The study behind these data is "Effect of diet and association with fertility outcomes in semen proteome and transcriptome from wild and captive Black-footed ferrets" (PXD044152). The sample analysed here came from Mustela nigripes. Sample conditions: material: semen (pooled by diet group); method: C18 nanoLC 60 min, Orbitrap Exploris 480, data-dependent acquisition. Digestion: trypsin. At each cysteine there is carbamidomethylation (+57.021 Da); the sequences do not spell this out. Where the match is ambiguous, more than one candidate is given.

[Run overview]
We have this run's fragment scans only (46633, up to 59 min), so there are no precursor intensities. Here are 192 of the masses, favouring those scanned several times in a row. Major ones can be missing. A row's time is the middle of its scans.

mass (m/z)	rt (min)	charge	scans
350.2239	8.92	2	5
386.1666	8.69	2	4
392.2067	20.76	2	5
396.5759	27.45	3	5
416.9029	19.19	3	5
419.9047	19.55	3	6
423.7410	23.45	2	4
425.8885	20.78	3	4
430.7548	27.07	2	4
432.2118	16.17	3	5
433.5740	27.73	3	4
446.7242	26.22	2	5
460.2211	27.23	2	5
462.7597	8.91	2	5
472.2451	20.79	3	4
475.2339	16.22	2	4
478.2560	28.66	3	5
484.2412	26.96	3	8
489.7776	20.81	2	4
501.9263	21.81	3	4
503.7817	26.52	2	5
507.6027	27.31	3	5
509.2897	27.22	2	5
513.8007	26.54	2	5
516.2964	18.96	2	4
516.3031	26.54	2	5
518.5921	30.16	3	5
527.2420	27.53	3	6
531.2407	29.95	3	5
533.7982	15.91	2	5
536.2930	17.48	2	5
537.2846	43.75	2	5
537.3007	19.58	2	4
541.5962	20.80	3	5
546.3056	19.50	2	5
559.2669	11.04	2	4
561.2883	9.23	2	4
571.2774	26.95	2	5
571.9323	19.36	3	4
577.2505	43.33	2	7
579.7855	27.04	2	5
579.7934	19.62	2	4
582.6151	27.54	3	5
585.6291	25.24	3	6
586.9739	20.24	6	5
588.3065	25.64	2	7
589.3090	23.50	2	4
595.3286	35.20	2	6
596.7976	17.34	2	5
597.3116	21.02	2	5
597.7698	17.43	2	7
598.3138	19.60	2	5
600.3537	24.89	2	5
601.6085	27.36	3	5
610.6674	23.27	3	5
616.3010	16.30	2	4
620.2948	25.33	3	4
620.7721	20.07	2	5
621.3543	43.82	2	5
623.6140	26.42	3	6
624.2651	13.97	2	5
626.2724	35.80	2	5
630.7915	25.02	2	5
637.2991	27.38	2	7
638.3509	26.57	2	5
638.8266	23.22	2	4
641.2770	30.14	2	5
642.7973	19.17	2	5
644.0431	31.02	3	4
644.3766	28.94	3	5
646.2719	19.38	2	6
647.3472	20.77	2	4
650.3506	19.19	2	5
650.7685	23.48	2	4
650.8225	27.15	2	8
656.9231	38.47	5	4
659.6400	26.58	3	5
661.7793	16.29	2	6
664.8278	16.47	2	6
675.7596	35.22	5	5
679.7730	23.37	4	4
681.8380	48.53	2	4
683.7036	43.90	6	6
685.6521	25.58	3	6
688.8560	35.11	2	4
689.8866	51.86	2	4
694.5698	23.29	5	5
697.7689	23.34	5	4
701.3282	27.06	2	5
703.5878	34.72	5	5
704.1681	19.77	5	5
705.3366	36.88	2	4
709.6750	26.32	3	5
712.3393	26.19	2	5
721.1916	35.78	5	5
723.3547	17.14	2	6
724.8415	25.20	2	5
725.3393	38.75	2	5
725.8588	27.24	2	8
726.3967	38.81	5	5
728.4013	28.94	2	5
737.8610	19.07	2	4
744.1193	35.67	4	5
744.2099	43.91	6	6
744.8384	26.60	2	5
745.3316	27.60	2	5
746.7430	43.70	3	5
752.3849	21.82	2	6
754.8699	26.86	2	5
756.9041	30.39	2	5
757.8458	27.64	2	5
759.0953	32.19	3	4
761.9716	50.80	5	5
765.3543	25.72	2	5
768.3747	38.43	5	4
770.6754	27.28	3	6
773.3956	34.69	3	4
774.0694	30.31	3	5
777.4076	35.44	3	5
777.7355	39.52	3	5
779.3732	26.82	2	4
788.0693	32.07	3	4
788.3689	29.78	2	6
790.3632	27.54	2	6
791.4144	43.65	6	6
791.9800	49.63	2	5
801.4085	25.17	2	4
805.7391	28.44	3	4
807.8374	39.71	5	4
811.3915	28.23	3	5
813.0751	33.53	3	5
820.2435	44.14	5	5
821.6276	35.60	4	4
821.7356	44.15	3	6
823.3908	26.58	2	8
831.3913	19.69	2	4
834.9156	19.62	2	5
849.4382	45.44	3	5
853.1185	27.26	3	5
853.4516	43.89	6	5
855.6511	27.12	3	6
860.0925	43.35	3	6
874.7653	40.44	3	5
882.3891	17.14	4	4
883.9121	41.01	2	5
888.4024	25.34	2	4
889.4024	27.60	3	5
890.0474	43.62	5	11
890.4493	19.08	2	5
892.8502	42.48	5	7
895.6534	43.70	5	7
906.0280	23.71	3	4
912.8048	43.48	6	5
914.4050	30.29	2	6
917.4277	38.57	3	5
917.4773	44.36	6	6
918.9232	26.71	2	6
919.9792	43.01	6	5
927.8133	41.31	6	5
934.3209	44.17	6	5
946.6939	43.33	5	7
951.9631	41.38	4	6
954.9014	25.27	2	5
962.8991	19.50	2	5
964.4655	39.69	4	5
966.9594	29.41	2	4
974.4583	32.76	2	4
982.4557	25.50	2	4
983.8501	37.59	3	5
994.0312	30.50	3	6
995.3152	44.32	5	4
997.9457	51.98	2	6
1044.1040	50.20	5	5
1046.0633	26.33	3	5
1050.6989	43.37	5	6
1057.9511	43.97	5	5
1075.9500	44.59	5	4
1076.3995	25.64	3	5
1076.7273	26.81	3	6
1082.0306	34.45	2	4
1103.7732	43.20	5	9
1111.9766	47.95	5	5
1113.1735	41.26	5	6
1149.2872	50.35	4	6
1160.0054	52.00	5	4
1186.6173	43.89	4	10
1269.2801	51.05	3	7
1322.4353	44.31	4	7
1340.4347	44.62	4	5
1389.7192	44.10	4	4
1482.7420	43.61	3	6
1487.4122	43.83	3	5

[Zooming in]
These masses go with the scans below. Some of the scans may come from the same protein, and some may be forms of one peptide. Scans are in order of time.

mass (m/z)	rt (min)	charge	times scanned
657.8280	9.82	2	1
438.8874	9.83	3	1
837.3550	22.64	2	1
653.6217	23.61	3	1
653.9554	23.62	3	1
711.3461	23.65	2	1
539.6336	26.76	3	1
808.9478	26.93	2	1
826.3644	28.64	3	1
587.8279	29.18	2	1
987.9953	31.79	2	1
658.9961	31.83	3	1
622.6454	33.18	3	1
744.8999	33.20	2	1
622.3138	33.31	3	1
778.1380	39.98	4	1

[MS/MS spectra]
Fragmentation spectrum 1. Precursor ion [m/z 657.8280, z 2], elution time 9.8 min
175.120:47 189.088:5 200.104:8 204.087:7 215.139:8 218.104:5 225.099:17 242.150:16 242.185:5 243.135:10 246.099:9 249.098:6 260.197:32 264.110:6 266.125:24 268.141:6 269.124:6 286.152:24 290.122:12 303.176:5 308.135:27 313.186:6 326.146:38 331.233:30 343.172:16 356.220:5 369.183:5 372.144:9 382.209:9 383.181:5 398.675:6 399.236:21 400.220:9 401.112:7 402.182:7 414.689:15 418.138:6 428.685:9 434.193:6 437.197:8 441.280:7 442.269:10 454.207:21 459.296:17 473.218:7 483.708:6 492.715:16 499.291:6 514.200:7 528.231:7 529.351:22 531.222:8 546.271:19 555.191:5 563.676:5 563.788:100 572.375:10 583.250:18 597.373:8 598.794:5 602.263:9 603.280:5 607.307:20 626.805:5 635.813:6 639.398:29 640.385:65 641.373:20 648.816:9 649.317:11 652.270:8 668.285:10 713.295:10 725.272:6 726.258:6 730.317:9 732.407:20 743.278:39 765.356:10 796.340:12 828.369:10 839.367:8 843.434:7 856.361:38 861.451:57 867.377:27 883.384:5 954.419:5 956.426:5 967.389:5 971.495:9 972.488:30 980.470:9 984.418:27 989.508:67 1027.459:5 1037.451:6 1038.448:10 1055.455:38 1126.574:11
Interpretation: TSHQECIQAIK
ID confidence: 99%
Source protein: Lactotransferrin (LTF, A0A8U0S581, Mustela putorius)
Fragment ions: 189.088 b2 | 200.104 int(QA) | 225.099 int(SH) | 242.150 int(IQ) | 242.185 y2-H2O | 260.197 y2 | 266.125 int(HQ) | 308.135 b3-H2O | 313.186 int(IQA) | 326.146 b3 | 331.233 y3 | 372.144 b6++ | 402.182 int(CIQ) | 418.138 int(QEC) | 428.685 b7++ | 441.280 y4-H2O | 442.269 y4-NH3 | 454.207 b4 | 459.296 y4 | 473.218 int(CIQA) | 483.708 b8-H2O++ | 492.715 b8++ | 528.231 b9++ | 531.222 int(QECI) | 563.788 y9++ | 572.375 y5 | 583.250 b5 | 598.794 y10-NH3++ | 607.307 y10++ | 648.816 p-H2O++ | 649.317 p-NH3++ | 725.272 b6-H2O | 726.258 b6-NH3 | 732.407 y6 | 743.278 b6 | 828.369 a7 | 843.434 y7-H2O | 856.361 b7 | 861.451 y7 | 956.426 a8 | 967.389 b8-NH3 | 971.495 y8-H2O | 972.488 y8-NH3 | 984.418 b8 | 989.508 y8 | 1027.459 a9 | 1037.451 b9-H2O | 1038.448 b9-NH3 | 1055.455 b9 | 1126.574 y9

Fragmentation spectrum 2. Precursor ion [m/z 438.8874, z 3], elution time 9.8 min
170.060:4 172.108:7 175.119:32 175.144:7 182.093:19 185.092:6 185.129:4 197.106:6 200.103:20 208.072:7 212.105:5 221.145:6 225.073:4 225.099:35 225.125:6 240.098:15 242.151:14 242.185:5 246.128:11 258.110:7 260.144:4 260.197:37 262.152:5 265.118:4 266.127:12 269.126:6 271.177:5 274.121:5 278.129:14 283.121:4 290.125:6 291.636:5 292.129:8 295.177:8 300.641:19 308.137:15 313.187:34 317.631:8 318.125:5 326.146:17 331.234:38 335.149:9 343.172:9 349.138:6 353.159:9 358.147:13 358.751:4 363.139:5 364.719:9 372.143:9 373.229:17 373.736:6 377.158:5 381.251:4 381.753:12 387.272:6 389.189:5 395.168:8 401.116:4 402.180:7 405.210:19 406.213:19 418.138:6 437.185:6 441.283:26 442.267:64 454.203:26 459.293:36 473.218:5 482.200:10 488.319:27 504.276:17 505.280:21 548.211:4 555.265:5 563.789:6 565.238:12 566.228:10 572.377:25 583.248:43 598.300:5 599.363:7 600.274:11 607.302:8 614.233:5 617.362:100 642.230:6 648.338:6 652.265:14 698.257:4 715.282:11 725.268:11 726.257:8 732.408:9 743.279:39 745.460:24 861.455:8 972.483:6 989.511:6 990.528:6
Same neutral mass as scan 1, at another charge and at about the same time. Recurring here: scan 1's y3, y4, y5, y6, y7, y8, y9++ and y10++.
Interpretation: TSHQECIQAIK
ID confidence: 99%
Source protein: Lactotransferrin (LTF, A0A8U0S581, Mustela putorius)
Fragment ions: 242.185 y2-H2O | 260.197 y2 | 283.121 b5-H2O++ | 292.129 b5++ | 308.137 b3-H2O | 313.187 int(IQA) | 326.146 b3 | 331.234 y3 | 335.149 int(SHQ-H2O) | 353.159 int(SHQ) | 363.139 b6-H2O++ | 372.143 b6++ | 377.158 int(HQE-H2O) | 395.168 int(HQE) | 402.180 int(CIQ) | 418.138 int(QEC) | 441.283 y4-H2O | 442.267 y4-NH3 | 454.203 b4 | 459.293 y4 | 473.218 int(CIQA) | 482.200 int(SHQE) | 563.789 y9++ | 565.238 b5-H2O | 572.377 y5 | 583.248 b5 | 598.300 y10-H2O++ | 607.302 y10++ | 715.282 a6 | 725.268 b6-H2O | 726.257 b6-NH3 | 732.408 y6 | 743.279 b6 | 861.455 y7 | 972.483 y8-NH3 | 989.511 y8
Likely interfering peptide: MKETVIR (2+), giving 175.119 y1 | 260.144 b2 | 387.272 y3 | 389.189 b3 | 488.319 y4 | 617.362 y5 | 745.460 y6

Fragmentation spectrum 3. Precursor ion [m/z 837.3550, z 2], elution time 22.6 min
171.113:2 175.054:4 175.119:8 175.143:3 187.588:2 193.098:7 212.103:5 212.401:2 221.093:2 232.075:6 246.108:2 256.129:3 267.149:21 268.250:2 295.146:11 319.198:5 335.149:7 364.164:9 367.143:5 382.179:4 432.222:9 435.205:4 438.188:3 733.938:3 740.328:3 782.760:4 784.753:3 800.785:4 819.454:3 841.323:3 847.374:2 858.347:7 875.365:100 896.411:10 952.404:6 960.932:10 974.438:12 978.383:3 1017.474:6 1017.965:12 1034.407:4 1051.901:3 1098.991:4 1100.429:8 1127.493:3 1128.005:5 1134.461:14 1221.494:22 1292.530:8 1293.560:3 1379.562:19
Interpretation: FFSASCVPCADEQR
ID confidence: 99%
Source protein: Lactotransferrin (LTF, A0A8U0S581, Mustela putorius)
Fragment ions: 175.119 y1 | 232.075 int(CA) | 246.108 int(SAS) | 267.149 a2 | 295.146 b2 | 364.164 b3-H2O | 382.179 b3 | 432.222 y3 | 435.205 b4-H2O | 438.188 y7++ | 858.347 y7-NH3 | 875.365 y7 | 896.411 b8 | 974.438 y8 | 1134.461 y9 | 1221.494 y10 | 1292.530 y11 | 1379.562 y12

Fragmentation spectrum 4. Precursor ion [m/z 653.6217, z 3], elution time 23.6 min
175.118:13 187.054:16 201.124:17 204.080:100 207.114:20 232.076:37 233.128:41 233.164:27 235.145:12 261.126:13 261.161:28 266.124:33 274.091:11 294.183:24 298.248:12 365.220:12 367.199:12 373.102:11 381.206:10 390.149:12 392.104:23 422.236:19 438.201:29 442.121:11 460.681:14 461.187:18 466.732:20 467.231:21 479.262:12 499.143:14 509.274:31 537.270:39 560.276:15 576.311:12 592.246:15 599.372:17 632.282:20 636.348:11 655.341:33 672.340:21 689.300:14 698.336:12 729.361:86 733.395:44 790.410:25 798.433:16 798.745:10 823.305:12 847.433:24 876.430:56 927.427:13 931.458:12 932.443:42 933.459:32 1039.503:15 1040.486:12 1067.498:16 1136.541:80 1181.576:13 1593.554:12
Interpretation: CACSSKEPYFGYSGAFK
ID confidence: 99%
Source protein: Lactotransferrin (LTF, A0A8U0S581, Mustela putorius)
Fragment ions: 204.080 a2 | 232.076 b2 | 294.183 y2 | 365.220 y3 | 392.104 b3 | 509.274 y5 | 672.340 y6 | 729.361 y7 | 823.305 b7 | 876.430 y8 | 1039.503 y9 | 1136.541 y10

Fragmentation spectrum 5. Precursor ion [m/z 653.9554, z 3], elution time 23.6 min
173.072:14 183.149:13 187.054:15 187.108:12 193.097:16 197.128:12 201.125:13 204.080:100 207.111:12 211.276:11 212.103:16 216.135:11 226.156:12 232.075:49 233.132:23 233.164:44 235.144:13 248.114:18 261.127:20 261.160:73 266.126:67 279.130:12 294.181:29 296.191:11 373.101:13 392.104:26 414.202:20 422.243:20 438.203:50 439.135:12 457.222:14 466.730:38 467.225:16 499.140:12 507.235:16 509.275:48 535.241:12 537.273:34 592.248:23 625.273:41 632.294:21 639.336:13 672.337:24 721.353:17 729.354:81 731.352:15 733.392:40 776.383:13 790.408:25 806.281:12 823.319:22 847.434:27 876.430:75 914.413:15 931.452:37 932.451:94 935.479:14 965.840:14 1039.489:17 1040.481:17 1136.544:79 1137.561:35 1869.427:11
Interpretation: CACSSKEPYFGYSGAFK isolated at M+1
ID confidence: 99%
Source protein: Lactotransferrin (LTF, A0A8U0S581, Mustela putorius)
Fragment ions: 204.080 a2 | 232.075 b2 | 294.181 y2 | 392.104 b3 | 422.243 y4 | 509.275 y5 | 672.337 y6 | 729.354 y7 | 806.281 b7-NH3 | 823.319 b7 | 876.430 y8 | 1039.489 y9 | 1136.544 y10

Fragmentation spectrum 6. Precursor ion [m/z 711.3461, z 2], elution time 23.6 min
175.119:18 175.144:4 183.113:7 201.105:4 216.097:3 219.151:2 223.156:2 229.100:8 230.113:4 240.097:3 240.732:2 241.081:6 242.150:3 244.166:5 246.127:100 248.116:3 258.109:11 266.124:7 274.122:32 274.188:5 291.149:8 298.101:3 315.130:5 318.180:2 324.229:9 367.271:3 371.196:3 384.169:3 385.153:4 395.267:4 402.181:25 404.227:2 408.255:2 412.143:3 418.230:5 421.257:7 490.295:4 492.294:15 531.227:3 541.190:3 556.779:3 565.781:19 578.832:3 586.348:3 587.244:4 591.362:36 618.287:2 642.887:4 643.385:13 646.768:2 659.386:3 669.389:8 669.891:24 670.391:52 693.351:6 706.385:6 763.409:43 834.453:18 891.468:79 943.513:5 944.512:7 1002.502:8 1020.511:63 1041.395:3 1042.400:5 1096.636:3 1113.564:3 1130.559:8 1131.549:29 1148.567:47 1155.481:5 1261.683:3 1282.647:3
Interpretation: CLQEGAGDVAFVR
ID confidence: 99%
Source protein: Lactotransferrin (LTF, A0A8U0S581, Mustela putorius)
Fragment ions: 175.119 y1 | 230.113 int(QE-CO) | 240.097 int(QE-H2O) | 242.150 int(LQ) | 246.127 a2 | 258.109 int(QE) | 274.122 b2 | 274.188 y2 | 315.130 int(QEG) | 318.180 int(VAF) | 371.196 int(LQE) | 384.169 b3-H2O | 385.153 b3-NH3 | 402.181 b3 | 404.227 y3-NH3 | 421.257 y3 | 492.294 y4 | 531.227 b4 | 565.781 y11-H2O++ | 591.362 y5 | 706.385 y6 | 763.409 y7 | 834.453 y8 | 891.468 y9 | 1002.502 y10-H2O | 1020.511 y10 | 1130.559 y11-H2O | 1131.549 y11-NH3 | 1148.567 y11

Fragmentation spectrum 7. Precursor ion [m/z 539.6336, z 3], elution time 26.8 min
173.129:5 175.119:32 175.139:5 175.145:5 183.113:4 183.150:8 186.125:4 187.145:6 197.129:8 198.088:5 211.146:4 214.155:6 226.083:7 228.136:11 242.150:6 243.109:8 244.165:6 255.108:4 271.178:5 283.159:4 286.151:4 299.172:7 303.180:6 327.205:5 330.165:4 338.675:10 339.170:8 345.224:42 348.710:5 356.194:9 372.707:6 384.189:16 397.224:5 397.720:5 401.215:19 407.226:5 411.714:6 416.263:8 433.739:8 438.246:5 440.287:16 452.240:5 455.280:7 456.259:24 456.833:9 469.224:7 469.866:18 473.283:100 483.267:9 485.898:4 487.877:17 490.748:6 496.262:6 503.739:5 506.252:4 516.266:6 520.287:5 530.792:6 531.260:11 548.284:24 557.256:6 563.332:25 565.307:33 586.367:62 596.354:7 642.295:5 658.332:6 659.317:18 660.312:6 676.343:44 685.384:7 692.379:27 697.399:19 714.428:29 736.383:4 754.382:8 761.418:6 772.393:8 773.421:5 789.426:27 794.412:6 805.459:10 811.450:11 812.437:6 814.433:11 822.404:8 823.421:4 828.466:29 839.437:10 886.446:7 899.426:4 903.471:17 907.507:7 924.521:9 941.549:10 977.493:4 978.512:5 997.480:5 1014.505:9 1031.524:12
Interpretation: KGTNFQLNQLQGLR
ID confidence: 99%
Source protein: Lactotransferrin (LTF, A0A8U0S581, Mustela putorius)
Fragment ions: 175.119 y1 | 186.125 b2 | 214.155 int(QL-CO) | 228.136 int(LN) | 242.150 int(QL) | 243.109 int(NQ) | 271.178 y2-NH3 | 299.172 int(LQG) | 330.165 b6-NH3++ | 338.675 b6++ | 345.224 y3 | 356.194 int(QLN) | 384.189 b4-NH3 | 401.215 b4 | 452.240 b8++ | 456.259 y4-NH3 | 473.283 y4 | 516.266 b9++ | 520.287 a5 | 531.260 b5-NH3 | 548.284 b5 | 586.367 y5 | 658.332 b6-H2O | 659.317 b6-NH3 | 676.343 b6 | 697.399 y6-NH3 | 714.428 y6 | 736.383 y13-NH3++ | 772.393 b7-NH3 | 789.426 b7 | 811.450 y7-NH3 | 828.466 y7 | 886.446 b8-NH3 | 903.471 b8 | 924.521 y8-NH3 | 941.549 y8 | 1014.505 b9-NH3 | 1031.524 b9
Likely interfering peptide: KLVSQEEIEFIQR (3+), giving 303.180 y2 | 416.263 y3 | 563.332 y4 | 685.384 b6 | 805.459 y6 | 814.433 b7

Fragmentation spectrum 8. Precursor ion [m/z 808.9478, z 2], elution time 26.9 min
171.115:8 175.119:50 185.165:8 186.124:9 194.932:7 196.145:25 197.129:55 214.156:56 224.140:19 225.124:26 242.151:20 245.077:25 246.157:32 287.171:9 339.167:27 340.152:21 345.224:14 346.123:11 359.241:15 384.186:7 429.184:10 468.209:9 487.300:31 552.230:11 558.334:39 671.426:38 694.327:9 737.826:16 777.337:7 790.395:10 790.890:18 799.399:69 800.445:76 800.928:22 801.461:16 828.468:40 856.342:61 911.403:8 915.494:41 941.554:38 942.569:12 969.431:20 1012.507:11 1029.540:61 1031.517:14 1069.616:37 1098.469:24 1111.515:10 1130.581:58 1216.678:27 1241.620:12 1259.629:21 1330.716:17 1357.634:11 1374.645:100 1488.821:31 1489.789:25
The same neutral mass as scan 7, at another charge and at about the same time. Recurring here: scan 7's b2, b9, y1, y3, y7 and y8.
Interpretation: KGTNFQLNQLQGLR
ID confidence: 99%
Source protein: Lactotransferrin (LTF, A0A8U0S581, Mustela putorius)
Fragment ions: 175.119 y1 | 186.124 b2 | 287.171 b3 | 345.224 y3 | 384.186 b4-NH3 | 828.468 y7 | 941.554 y8 | 1031.517 b9 | 1069.616 y9 | 1216.678 y10 | 1330.716 y11

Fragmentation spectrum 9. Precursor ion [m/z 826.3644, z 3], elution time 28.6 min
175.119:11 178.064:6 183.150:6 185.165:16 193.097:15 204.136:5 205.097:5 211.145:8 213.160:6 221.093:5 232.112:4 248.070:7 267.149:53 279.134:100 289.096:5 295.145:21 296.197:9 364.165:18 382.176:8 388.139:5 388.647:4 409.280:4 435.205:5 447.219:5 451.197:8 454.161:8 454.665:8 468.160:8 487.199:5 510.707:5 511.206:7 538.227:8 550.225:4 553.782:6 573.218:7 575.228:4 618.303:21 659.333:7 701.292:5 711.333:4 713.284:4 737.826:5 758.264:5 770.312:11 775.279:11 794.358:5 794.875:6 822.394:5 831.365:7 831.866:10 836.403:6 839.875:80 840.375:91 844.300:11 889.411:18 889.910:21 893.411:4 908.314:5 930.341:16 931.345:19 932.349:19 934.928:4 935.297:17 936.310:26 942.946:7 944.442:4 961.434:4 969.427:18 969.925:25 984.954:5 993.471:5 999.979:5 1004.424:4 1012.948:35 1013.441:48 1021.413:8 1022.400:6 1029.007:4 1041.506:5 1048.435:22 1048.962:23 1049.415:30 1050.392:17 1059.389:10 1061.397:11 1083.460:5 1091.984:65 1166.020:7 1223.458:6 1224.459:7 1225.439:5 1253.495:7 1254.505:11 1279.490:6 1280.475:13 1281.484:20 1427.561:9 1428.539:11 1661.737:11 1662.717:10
Against scan 3, the neutral mass is about 803.38 Da heavier. Recurring here: that scan's b2, b3 and y1. Moved by the same mass, divided by the ion's charge: scan 3's y7++ to 839.875 (y13++ here).
Interpretation: FFSASCVPCADEQRYPNLCR
ID confidence: 99%
Source protein: Lactotransferrin (LTF, A0A8U0S581, Mustela putorius)
Fragment ions: 175.119 y1 | 267.149 a2 | 295.145 b2 | 364.165 b3-H2O | 382.176 b3 | 435.205 b4-H2O | 553.782 y8++ | 618.303 y9++ | 659.333 y5 | 711.333 y11++ | 822.394 y6 | 831.365 y13-NH3++ | 831.866 y13-NH3++ 13C | 839.875 y13++ | 840.375 y13++ 13C | 889.411 y14++ | 889.910 y14++ 13C | 969.427 y15++ | 969.925 y15++ 13C | 1004.424 y16-NH3++ | 1012.948 y16++ | 1013.441 y16++ 13C | 1083.460 y18-NH3++ | 1091.984 y18++

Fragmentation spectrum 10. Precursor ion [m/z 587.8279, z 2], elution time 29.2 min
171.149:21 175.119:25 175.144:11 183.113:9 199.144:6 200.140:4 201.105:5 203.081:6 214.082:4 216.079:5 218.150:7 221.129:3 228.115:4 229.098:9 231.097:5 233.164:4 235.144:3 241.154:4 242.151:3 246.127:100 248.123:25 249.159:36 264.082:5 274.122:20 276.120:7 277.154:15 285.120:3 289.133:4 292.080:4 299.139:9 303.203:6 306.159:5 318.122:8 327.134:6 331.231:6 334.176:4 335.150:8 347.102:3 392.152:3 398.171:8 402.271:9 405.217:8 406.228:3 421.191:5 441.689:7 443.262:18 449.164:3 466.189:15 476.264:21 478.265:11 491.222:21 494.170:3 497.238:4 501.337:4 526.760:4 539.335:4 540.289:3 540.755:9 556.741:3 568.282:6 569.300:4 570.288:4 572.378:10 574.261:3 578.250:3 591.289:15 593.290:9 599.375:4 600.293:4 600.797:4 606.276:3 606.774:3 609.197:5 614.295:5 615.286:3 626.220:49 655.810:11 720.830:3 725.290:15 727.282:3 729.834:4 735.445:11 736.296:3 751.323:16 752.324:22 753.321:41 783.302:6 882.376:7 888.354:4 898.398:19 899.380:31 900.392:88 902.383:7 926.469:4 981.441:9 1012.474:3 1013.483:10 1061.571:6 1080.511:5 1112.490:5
Interpretation: IYYYAVAIAK
ID confidence: 90%
Source protein: Lactotransferrin (LTF, A0A8U0S581, Mustela putorius)
Fragment ions: 200.140 y2-H2O | 218.150 y2 | 249.159 a2 | 277.154 b2 | 331.231 y3 | 402.271 y4 | 501.337 y5 | 572.378 y6 | 735.445 y7 | 1061.571 y9
Likely interfering peptide: VVDDSHRGDVFTEYVCMCR (4+), giving 175.119 y1 | 199.144 b2 | 335.150 y2 | 466.189 y3 | 626.220 y4 | 725.290 y5 | 888.354 y6 | 981.441 b9 | 1080.511 b10

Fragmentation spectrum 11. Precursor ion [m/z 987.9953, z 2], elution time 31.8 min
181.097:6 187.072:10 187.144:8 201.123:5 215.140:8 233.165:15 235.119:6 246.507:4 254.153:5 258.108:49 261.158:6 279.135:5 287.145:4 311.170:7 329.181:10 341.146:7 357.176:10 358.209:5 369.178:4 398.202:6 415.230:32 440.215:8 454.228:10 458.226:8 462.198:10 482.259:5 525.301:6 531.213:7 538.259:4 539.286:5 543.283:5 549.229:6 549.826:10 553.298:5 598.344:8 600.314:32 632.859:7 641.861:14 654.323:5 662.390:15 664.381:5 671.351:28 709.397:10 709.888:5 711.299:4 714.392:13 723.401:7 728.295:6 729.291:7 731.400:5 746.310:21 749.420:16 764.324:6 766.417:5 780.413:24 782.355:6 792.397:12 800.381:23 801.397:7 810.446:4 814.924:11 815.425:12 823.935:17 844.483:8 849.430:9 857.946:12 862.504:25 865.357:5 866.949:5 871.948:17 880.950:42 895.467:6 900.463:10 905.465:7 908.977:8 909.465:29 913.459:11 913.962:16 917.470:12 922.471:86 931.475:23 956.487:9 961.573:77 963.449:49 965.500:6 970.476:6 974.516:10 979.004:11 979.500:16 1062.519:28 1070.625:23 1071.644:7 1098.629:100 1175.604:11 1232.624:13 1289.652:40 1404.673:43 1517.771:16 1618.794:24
Interpretation: ADAVTLDGGLVYEAGQGPNK
ID confidence: 99%
Source protein: Lactotransferrin (LTF, A0A8U0S581, Mustela putorius)
Fragment ions: 187.072 b2 | 258.108 b3 | 261.158 y2 | 329.181 a4 | 357.176 b4 | 358.209 y3 | 398.202 y4-NH3 | 415.230 y4 | 440.215 b5-H2O | 458.226 b5 | 543.283 y5 | 553.298 b6-H2O | 600.314 y6 | 654.323 y7-NH3 | 671.351 y7 | 782.355 b9-H2O | 800.381 b9 | 801.397 y16-NH3++ | 895.467 b10-H2O | 913.459 b10 | 963.449 y9 | 979.004 p-H2O++ | 979.500 p-H2O++ 13C | 1062.519 y10 | 1175.604 b12 | 1232.624 y12 | 1289.652 y13 | 1404.673 y14 | 1517.771 y15 | 1618.794 y16

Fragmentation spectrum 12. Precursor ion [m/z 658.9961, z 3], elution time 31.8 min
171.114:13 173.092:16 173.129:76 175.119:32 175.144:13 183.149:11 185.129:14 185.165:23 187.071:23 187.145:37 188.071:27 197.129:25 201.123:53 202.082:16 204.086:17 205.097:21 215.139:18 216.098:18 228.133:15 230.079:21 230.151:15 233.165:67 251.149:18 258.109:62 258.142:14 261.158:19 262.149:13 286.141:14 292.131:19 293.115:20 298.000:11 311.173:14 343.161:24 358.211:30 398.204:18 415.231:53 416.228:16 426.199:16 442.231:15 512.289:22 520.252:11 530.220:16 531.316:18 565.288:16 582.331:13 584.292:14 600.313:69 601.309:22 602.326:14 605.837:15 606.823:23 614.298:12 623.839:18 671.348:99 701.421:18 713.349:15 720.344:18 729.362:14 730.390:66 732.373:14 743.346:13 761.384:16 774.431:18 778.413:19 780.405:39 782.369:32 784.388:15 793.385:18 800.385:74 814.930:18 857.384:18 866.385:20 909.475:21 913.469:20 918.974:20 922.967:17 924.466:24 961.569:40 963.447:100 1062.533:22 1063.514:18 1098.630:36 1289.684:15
The same neutral mass as scan 11, at another charge and at about the same time. Recurring here: scan 11's b10, y2, y3, y4, y6, y7, y9 and y10.
Interpretation: ADAVTLDGGLVYEAGQGPNK
ID confidence: 99%
Source protein: Lactotransferrin (LTF, A0A8U0S581, Mustela putorius)
Fragment ions: 187.071 b2 | 228.133 int(GGL) | 230.079 int(DGG) | 258.109 b3 | 261.158 y2 | 286.141 int(DAV) | 343.161 int(LDGG) | 358.211 y3 | 398.204 y4-NH3 | 415.231 y4 | 600.313 y6 | 671.348 y7 | 743.346 b8 | 782.369 b9-H2O | 800.385 b9 | 913.469 b10 | 963.447 y9 | 1062.533 y10

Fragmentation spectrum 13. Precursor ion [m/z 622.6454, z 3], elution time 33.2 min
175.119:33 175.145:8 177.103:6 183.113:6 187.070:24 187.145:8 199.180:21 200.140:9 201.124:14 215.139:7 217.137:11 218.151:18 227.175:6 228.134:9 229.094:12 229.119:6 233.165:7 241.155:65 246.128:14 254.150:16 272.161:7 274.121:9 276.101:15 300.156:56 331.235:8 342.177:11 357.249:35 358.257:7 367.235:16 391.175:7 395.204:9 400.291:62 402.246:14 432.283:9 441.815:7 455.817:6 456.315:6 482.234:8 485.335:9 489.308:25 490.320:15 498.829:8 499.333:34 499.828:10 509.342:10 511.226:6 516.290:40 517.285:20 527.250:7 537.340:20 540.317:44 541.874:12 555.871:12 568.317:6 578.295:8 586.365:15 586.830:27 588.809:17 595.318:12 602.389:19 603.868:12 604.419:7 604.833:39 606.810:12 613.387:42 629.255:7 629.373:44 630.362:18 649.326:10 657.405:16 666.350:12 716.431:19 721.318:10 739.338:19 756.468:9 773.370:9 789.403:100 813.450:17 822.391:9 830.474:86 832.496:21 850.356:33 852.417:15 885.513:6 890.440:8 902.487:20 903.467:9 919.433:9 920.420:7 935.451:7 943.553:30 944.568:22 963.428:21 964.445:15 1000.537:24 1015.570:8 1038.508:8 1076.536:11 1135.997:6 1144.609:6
Interpretation: ADQDKYELLCLNNIR isolated at M+1
ID confidence: 99%
Source protein: Lactotransferrin (LTF, A0A8U0S581, Mustela putorius)
Fragment ions: 175.119 y1 | 187.070 b2 | 342.177 int(LNN) | 395.204 y6++ | 402.246 y3 | 516.290 y4 | 629.373 y5 | 721.318 b6 | 789.403 y6 | 850.356 b7 | 902.487 y7 | 935.451 a8 | 963.428 b8 | 1015.570 y8 | 1076.536 b9 | 1144.609 y9

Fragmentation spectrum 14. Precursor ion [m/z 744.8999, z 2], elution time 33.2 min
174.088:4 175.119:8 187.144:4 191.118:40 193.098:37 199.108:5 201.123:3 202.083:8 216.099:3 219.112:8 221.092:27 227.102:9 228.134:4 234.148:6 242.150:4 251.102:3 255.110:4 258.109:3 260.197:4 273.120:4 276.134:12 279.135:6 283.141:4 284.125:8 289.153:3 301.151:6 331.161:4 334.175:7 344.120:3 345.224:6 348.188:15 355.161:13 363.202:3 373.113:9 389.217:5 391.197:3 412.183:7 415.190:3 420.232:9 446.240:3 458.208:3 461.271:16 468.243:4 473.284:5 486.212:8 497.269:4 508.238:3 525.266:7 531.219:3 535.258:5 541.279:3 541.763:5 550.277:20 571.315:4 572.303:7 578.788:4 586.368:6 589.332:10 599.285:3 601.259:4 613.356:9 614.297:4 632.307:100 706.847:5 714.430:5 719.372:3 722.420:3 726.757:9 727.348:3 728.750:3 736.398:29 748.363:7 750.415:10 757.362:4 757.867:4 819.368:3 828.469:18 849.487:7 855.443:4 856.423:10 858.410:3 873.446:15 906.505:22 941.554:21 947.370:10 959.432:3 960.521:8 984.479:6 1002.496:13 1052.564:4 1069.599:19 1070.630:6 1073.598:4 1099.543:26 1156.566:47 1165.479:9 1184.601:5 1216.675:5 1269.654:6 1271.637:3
Compared with scan 7, the neutral mass is about 128.09 Da lighter. Recurring here: scan 7's y1, y3, y4, y5, y6, y7 and y8. Shifted by that mass: scan 7's b4 to 273.120 (b3 here).
Interpretation: GTNFQLNQLQGLR
ID confidence: 99%
Source protein: Lactotransferrin (LTF, A0A8U0S581, Mustela putorius)
Fragment ions: 175.119 y1 | 255.110 b3-H2O | 273.120 b3 | 345.224 y3 | 473.284 y4 | 531.219 b5-NH3 | 586.368 y5 | 714.430 y6 | 757.362 b7-H2O | 828.469 y7 | 941.554 y8 | 1216.675 y10
Likely interfering peptide: GYLGPEQLPDCLK (2+), giving 221.092 b2 | 260.197 y2 | 334.175 b3 | 391.197 b4 | 535.258 y4 | 632.307 y5 | 873.446 y7 | 1002.496 y8 | 1099.543 y9 | 1156.566 y10 | 1269.654 y11

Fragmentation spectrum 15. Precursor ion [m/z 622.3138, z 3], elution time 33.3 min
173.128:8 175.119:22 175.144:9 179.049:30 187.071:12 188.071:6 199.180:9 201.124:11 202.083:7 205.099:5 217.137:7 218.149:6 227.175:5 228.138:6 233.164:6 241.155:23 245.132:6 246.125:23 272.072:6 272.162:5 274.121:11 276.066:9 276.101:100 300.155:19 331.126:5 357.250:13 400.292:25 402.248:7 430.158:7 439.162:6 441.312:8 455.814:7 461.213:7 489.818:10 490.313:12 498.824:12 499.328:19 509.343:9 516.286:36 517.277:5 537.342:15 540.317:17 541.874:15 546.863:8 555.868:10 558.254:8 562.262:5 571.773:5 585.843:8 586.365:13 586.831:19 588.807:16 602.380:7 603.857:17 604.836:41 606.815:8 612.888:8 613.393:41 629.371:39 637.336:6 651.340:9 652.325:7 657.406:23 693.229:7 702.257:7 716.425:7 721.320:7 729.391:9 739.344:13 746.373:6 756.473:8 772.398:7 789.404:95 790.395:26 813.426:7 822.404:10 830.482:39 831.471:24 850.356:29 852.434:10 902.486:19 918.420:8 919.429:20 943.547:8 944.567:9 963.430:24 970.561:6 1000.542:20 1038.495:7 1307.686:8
Interpretation: ADQDKYELLCLNNIR
ID confidence: 99%
Source protein: Lactotransferrin (LTF, A0A8U0S581, Mustela putorius)
Fragment ions: 175.119 y1 | 187.071 b2 | 402.248 y3 | 430.158 b4 | 516.286 y4 | 558.254 b5 | 629.371 y5 | 721.320 b6 | 789.404 y6 | 850.356 b7 | 902.486 y7 | 963.430 b8 | 1307.686 y10

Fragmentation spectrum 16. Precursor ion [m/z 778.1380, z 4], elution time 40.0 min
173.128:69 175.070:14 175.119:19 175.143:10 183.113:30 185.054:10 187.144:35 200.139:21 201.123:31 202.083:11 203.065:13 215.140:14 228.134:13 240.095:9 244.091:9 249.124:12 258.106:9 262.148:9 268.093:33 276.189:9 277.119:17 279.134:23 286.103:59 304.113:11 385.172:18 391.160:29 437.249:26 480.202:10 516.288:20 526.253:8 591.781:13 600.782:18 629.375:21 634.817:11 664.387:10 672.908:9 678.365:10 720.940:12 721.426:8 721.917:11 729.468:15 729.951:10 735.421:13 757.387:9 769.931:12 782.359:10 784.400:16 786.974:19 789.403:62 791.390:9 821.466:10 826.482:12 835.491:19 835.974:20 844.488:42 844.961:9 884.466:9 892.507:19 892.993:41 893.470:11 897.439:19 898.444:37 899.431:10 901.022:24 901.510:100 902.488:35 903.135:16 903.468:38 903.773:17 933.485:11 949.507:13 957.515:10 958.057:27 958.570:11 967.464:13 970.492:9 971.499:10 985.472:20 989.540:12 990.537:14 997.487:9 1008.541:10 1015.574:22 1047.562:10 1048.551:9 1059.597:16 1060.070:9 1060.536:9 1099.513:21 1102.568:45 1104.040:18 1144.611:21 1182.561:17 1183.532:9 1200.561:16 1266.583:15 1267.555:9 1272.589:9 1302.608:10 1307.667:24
Against scan 15, this peptide measures about 1244.60 Da heavier. The peaks in common include that scan's y1, y4, y5, y6, y7 and y10.
Interpretation: DSTVFENLPNKADQDKYELLCLNNIR
ID confidence: 99%
Source protein: Lactotransferrin (LTF, A0A8U0S581, Mustela putorius)
Fragment ions: 175.070 a2 | 175.119 y1 | 185.054 b2-H2O | 203.065 b2 | 286.103 b3-H2O | 304.113 b3 | 385.172 b4-H2O | 391.160 int(FEN) | 516.288 y4 | 629.375 y5 | 789.403 y6 | 897.439 y14++ | 902.488 y7 | 903.135 y22+++ | 903.468 y22+++ 13C | 985.472 b9-H2O | 1015.574 y8 | 1099.513 b10-H2O | 1102.568 y18++ | 1144.611 y9 | 1307.667 y10

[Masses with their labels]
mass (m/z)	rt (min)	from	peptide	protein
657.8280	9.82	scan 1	TSHQECIQAIK	LTF
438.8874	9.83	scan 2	TSHQECIQAIK	LTF
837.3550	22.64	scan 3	FFSASCVPCADEQR	LTF
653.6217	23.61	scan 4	CACSSKEPYFGYSGAFK	LTF
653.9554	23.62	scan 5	CACSSKEPYFGYSGAFK isolated at M+1	LTF
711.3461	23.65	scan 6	CLQEGAGDVAFVR	LTF
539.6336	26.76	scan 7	KGTNFQLNQLQGLR	LTF
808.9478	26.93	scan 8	KGTNFQLNQLQGLR	LTF
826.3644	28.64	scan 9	FFSASCVPCADEQRYPNLCR	LTF
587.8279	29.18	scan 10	IYYYAVAIAK	LTF
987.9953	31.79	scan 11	ADAVTLDGGLVYEAGQGPNK	LTF
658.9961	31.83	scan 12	ADAVTLDGGLVYEAGQGPNK	LTF
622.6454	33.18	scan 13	ADQDKYELLCLNNIR isolated at M+1	LTF
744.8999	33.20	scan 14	GTNFQLNQLQGLR	LTF
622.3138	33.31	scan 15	ADQDKYELLCLNNIR	LTF
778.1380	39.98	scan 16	DSTVFENLPNKADQDKYELLCLNNIR	LTF

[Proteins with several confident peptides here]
- Scans 1, 2, 3, 4, 5, 6, 7, 8, 9, 10, 11, 12, 13, 14, 15 and 16: 11 peptides of Lactotransferrin (LTF, A0A8U0S581, Mustela putorius). These scans cover residues 59-69, 73-92, 109-132, 171-190 and 200-255 of its 708 residues.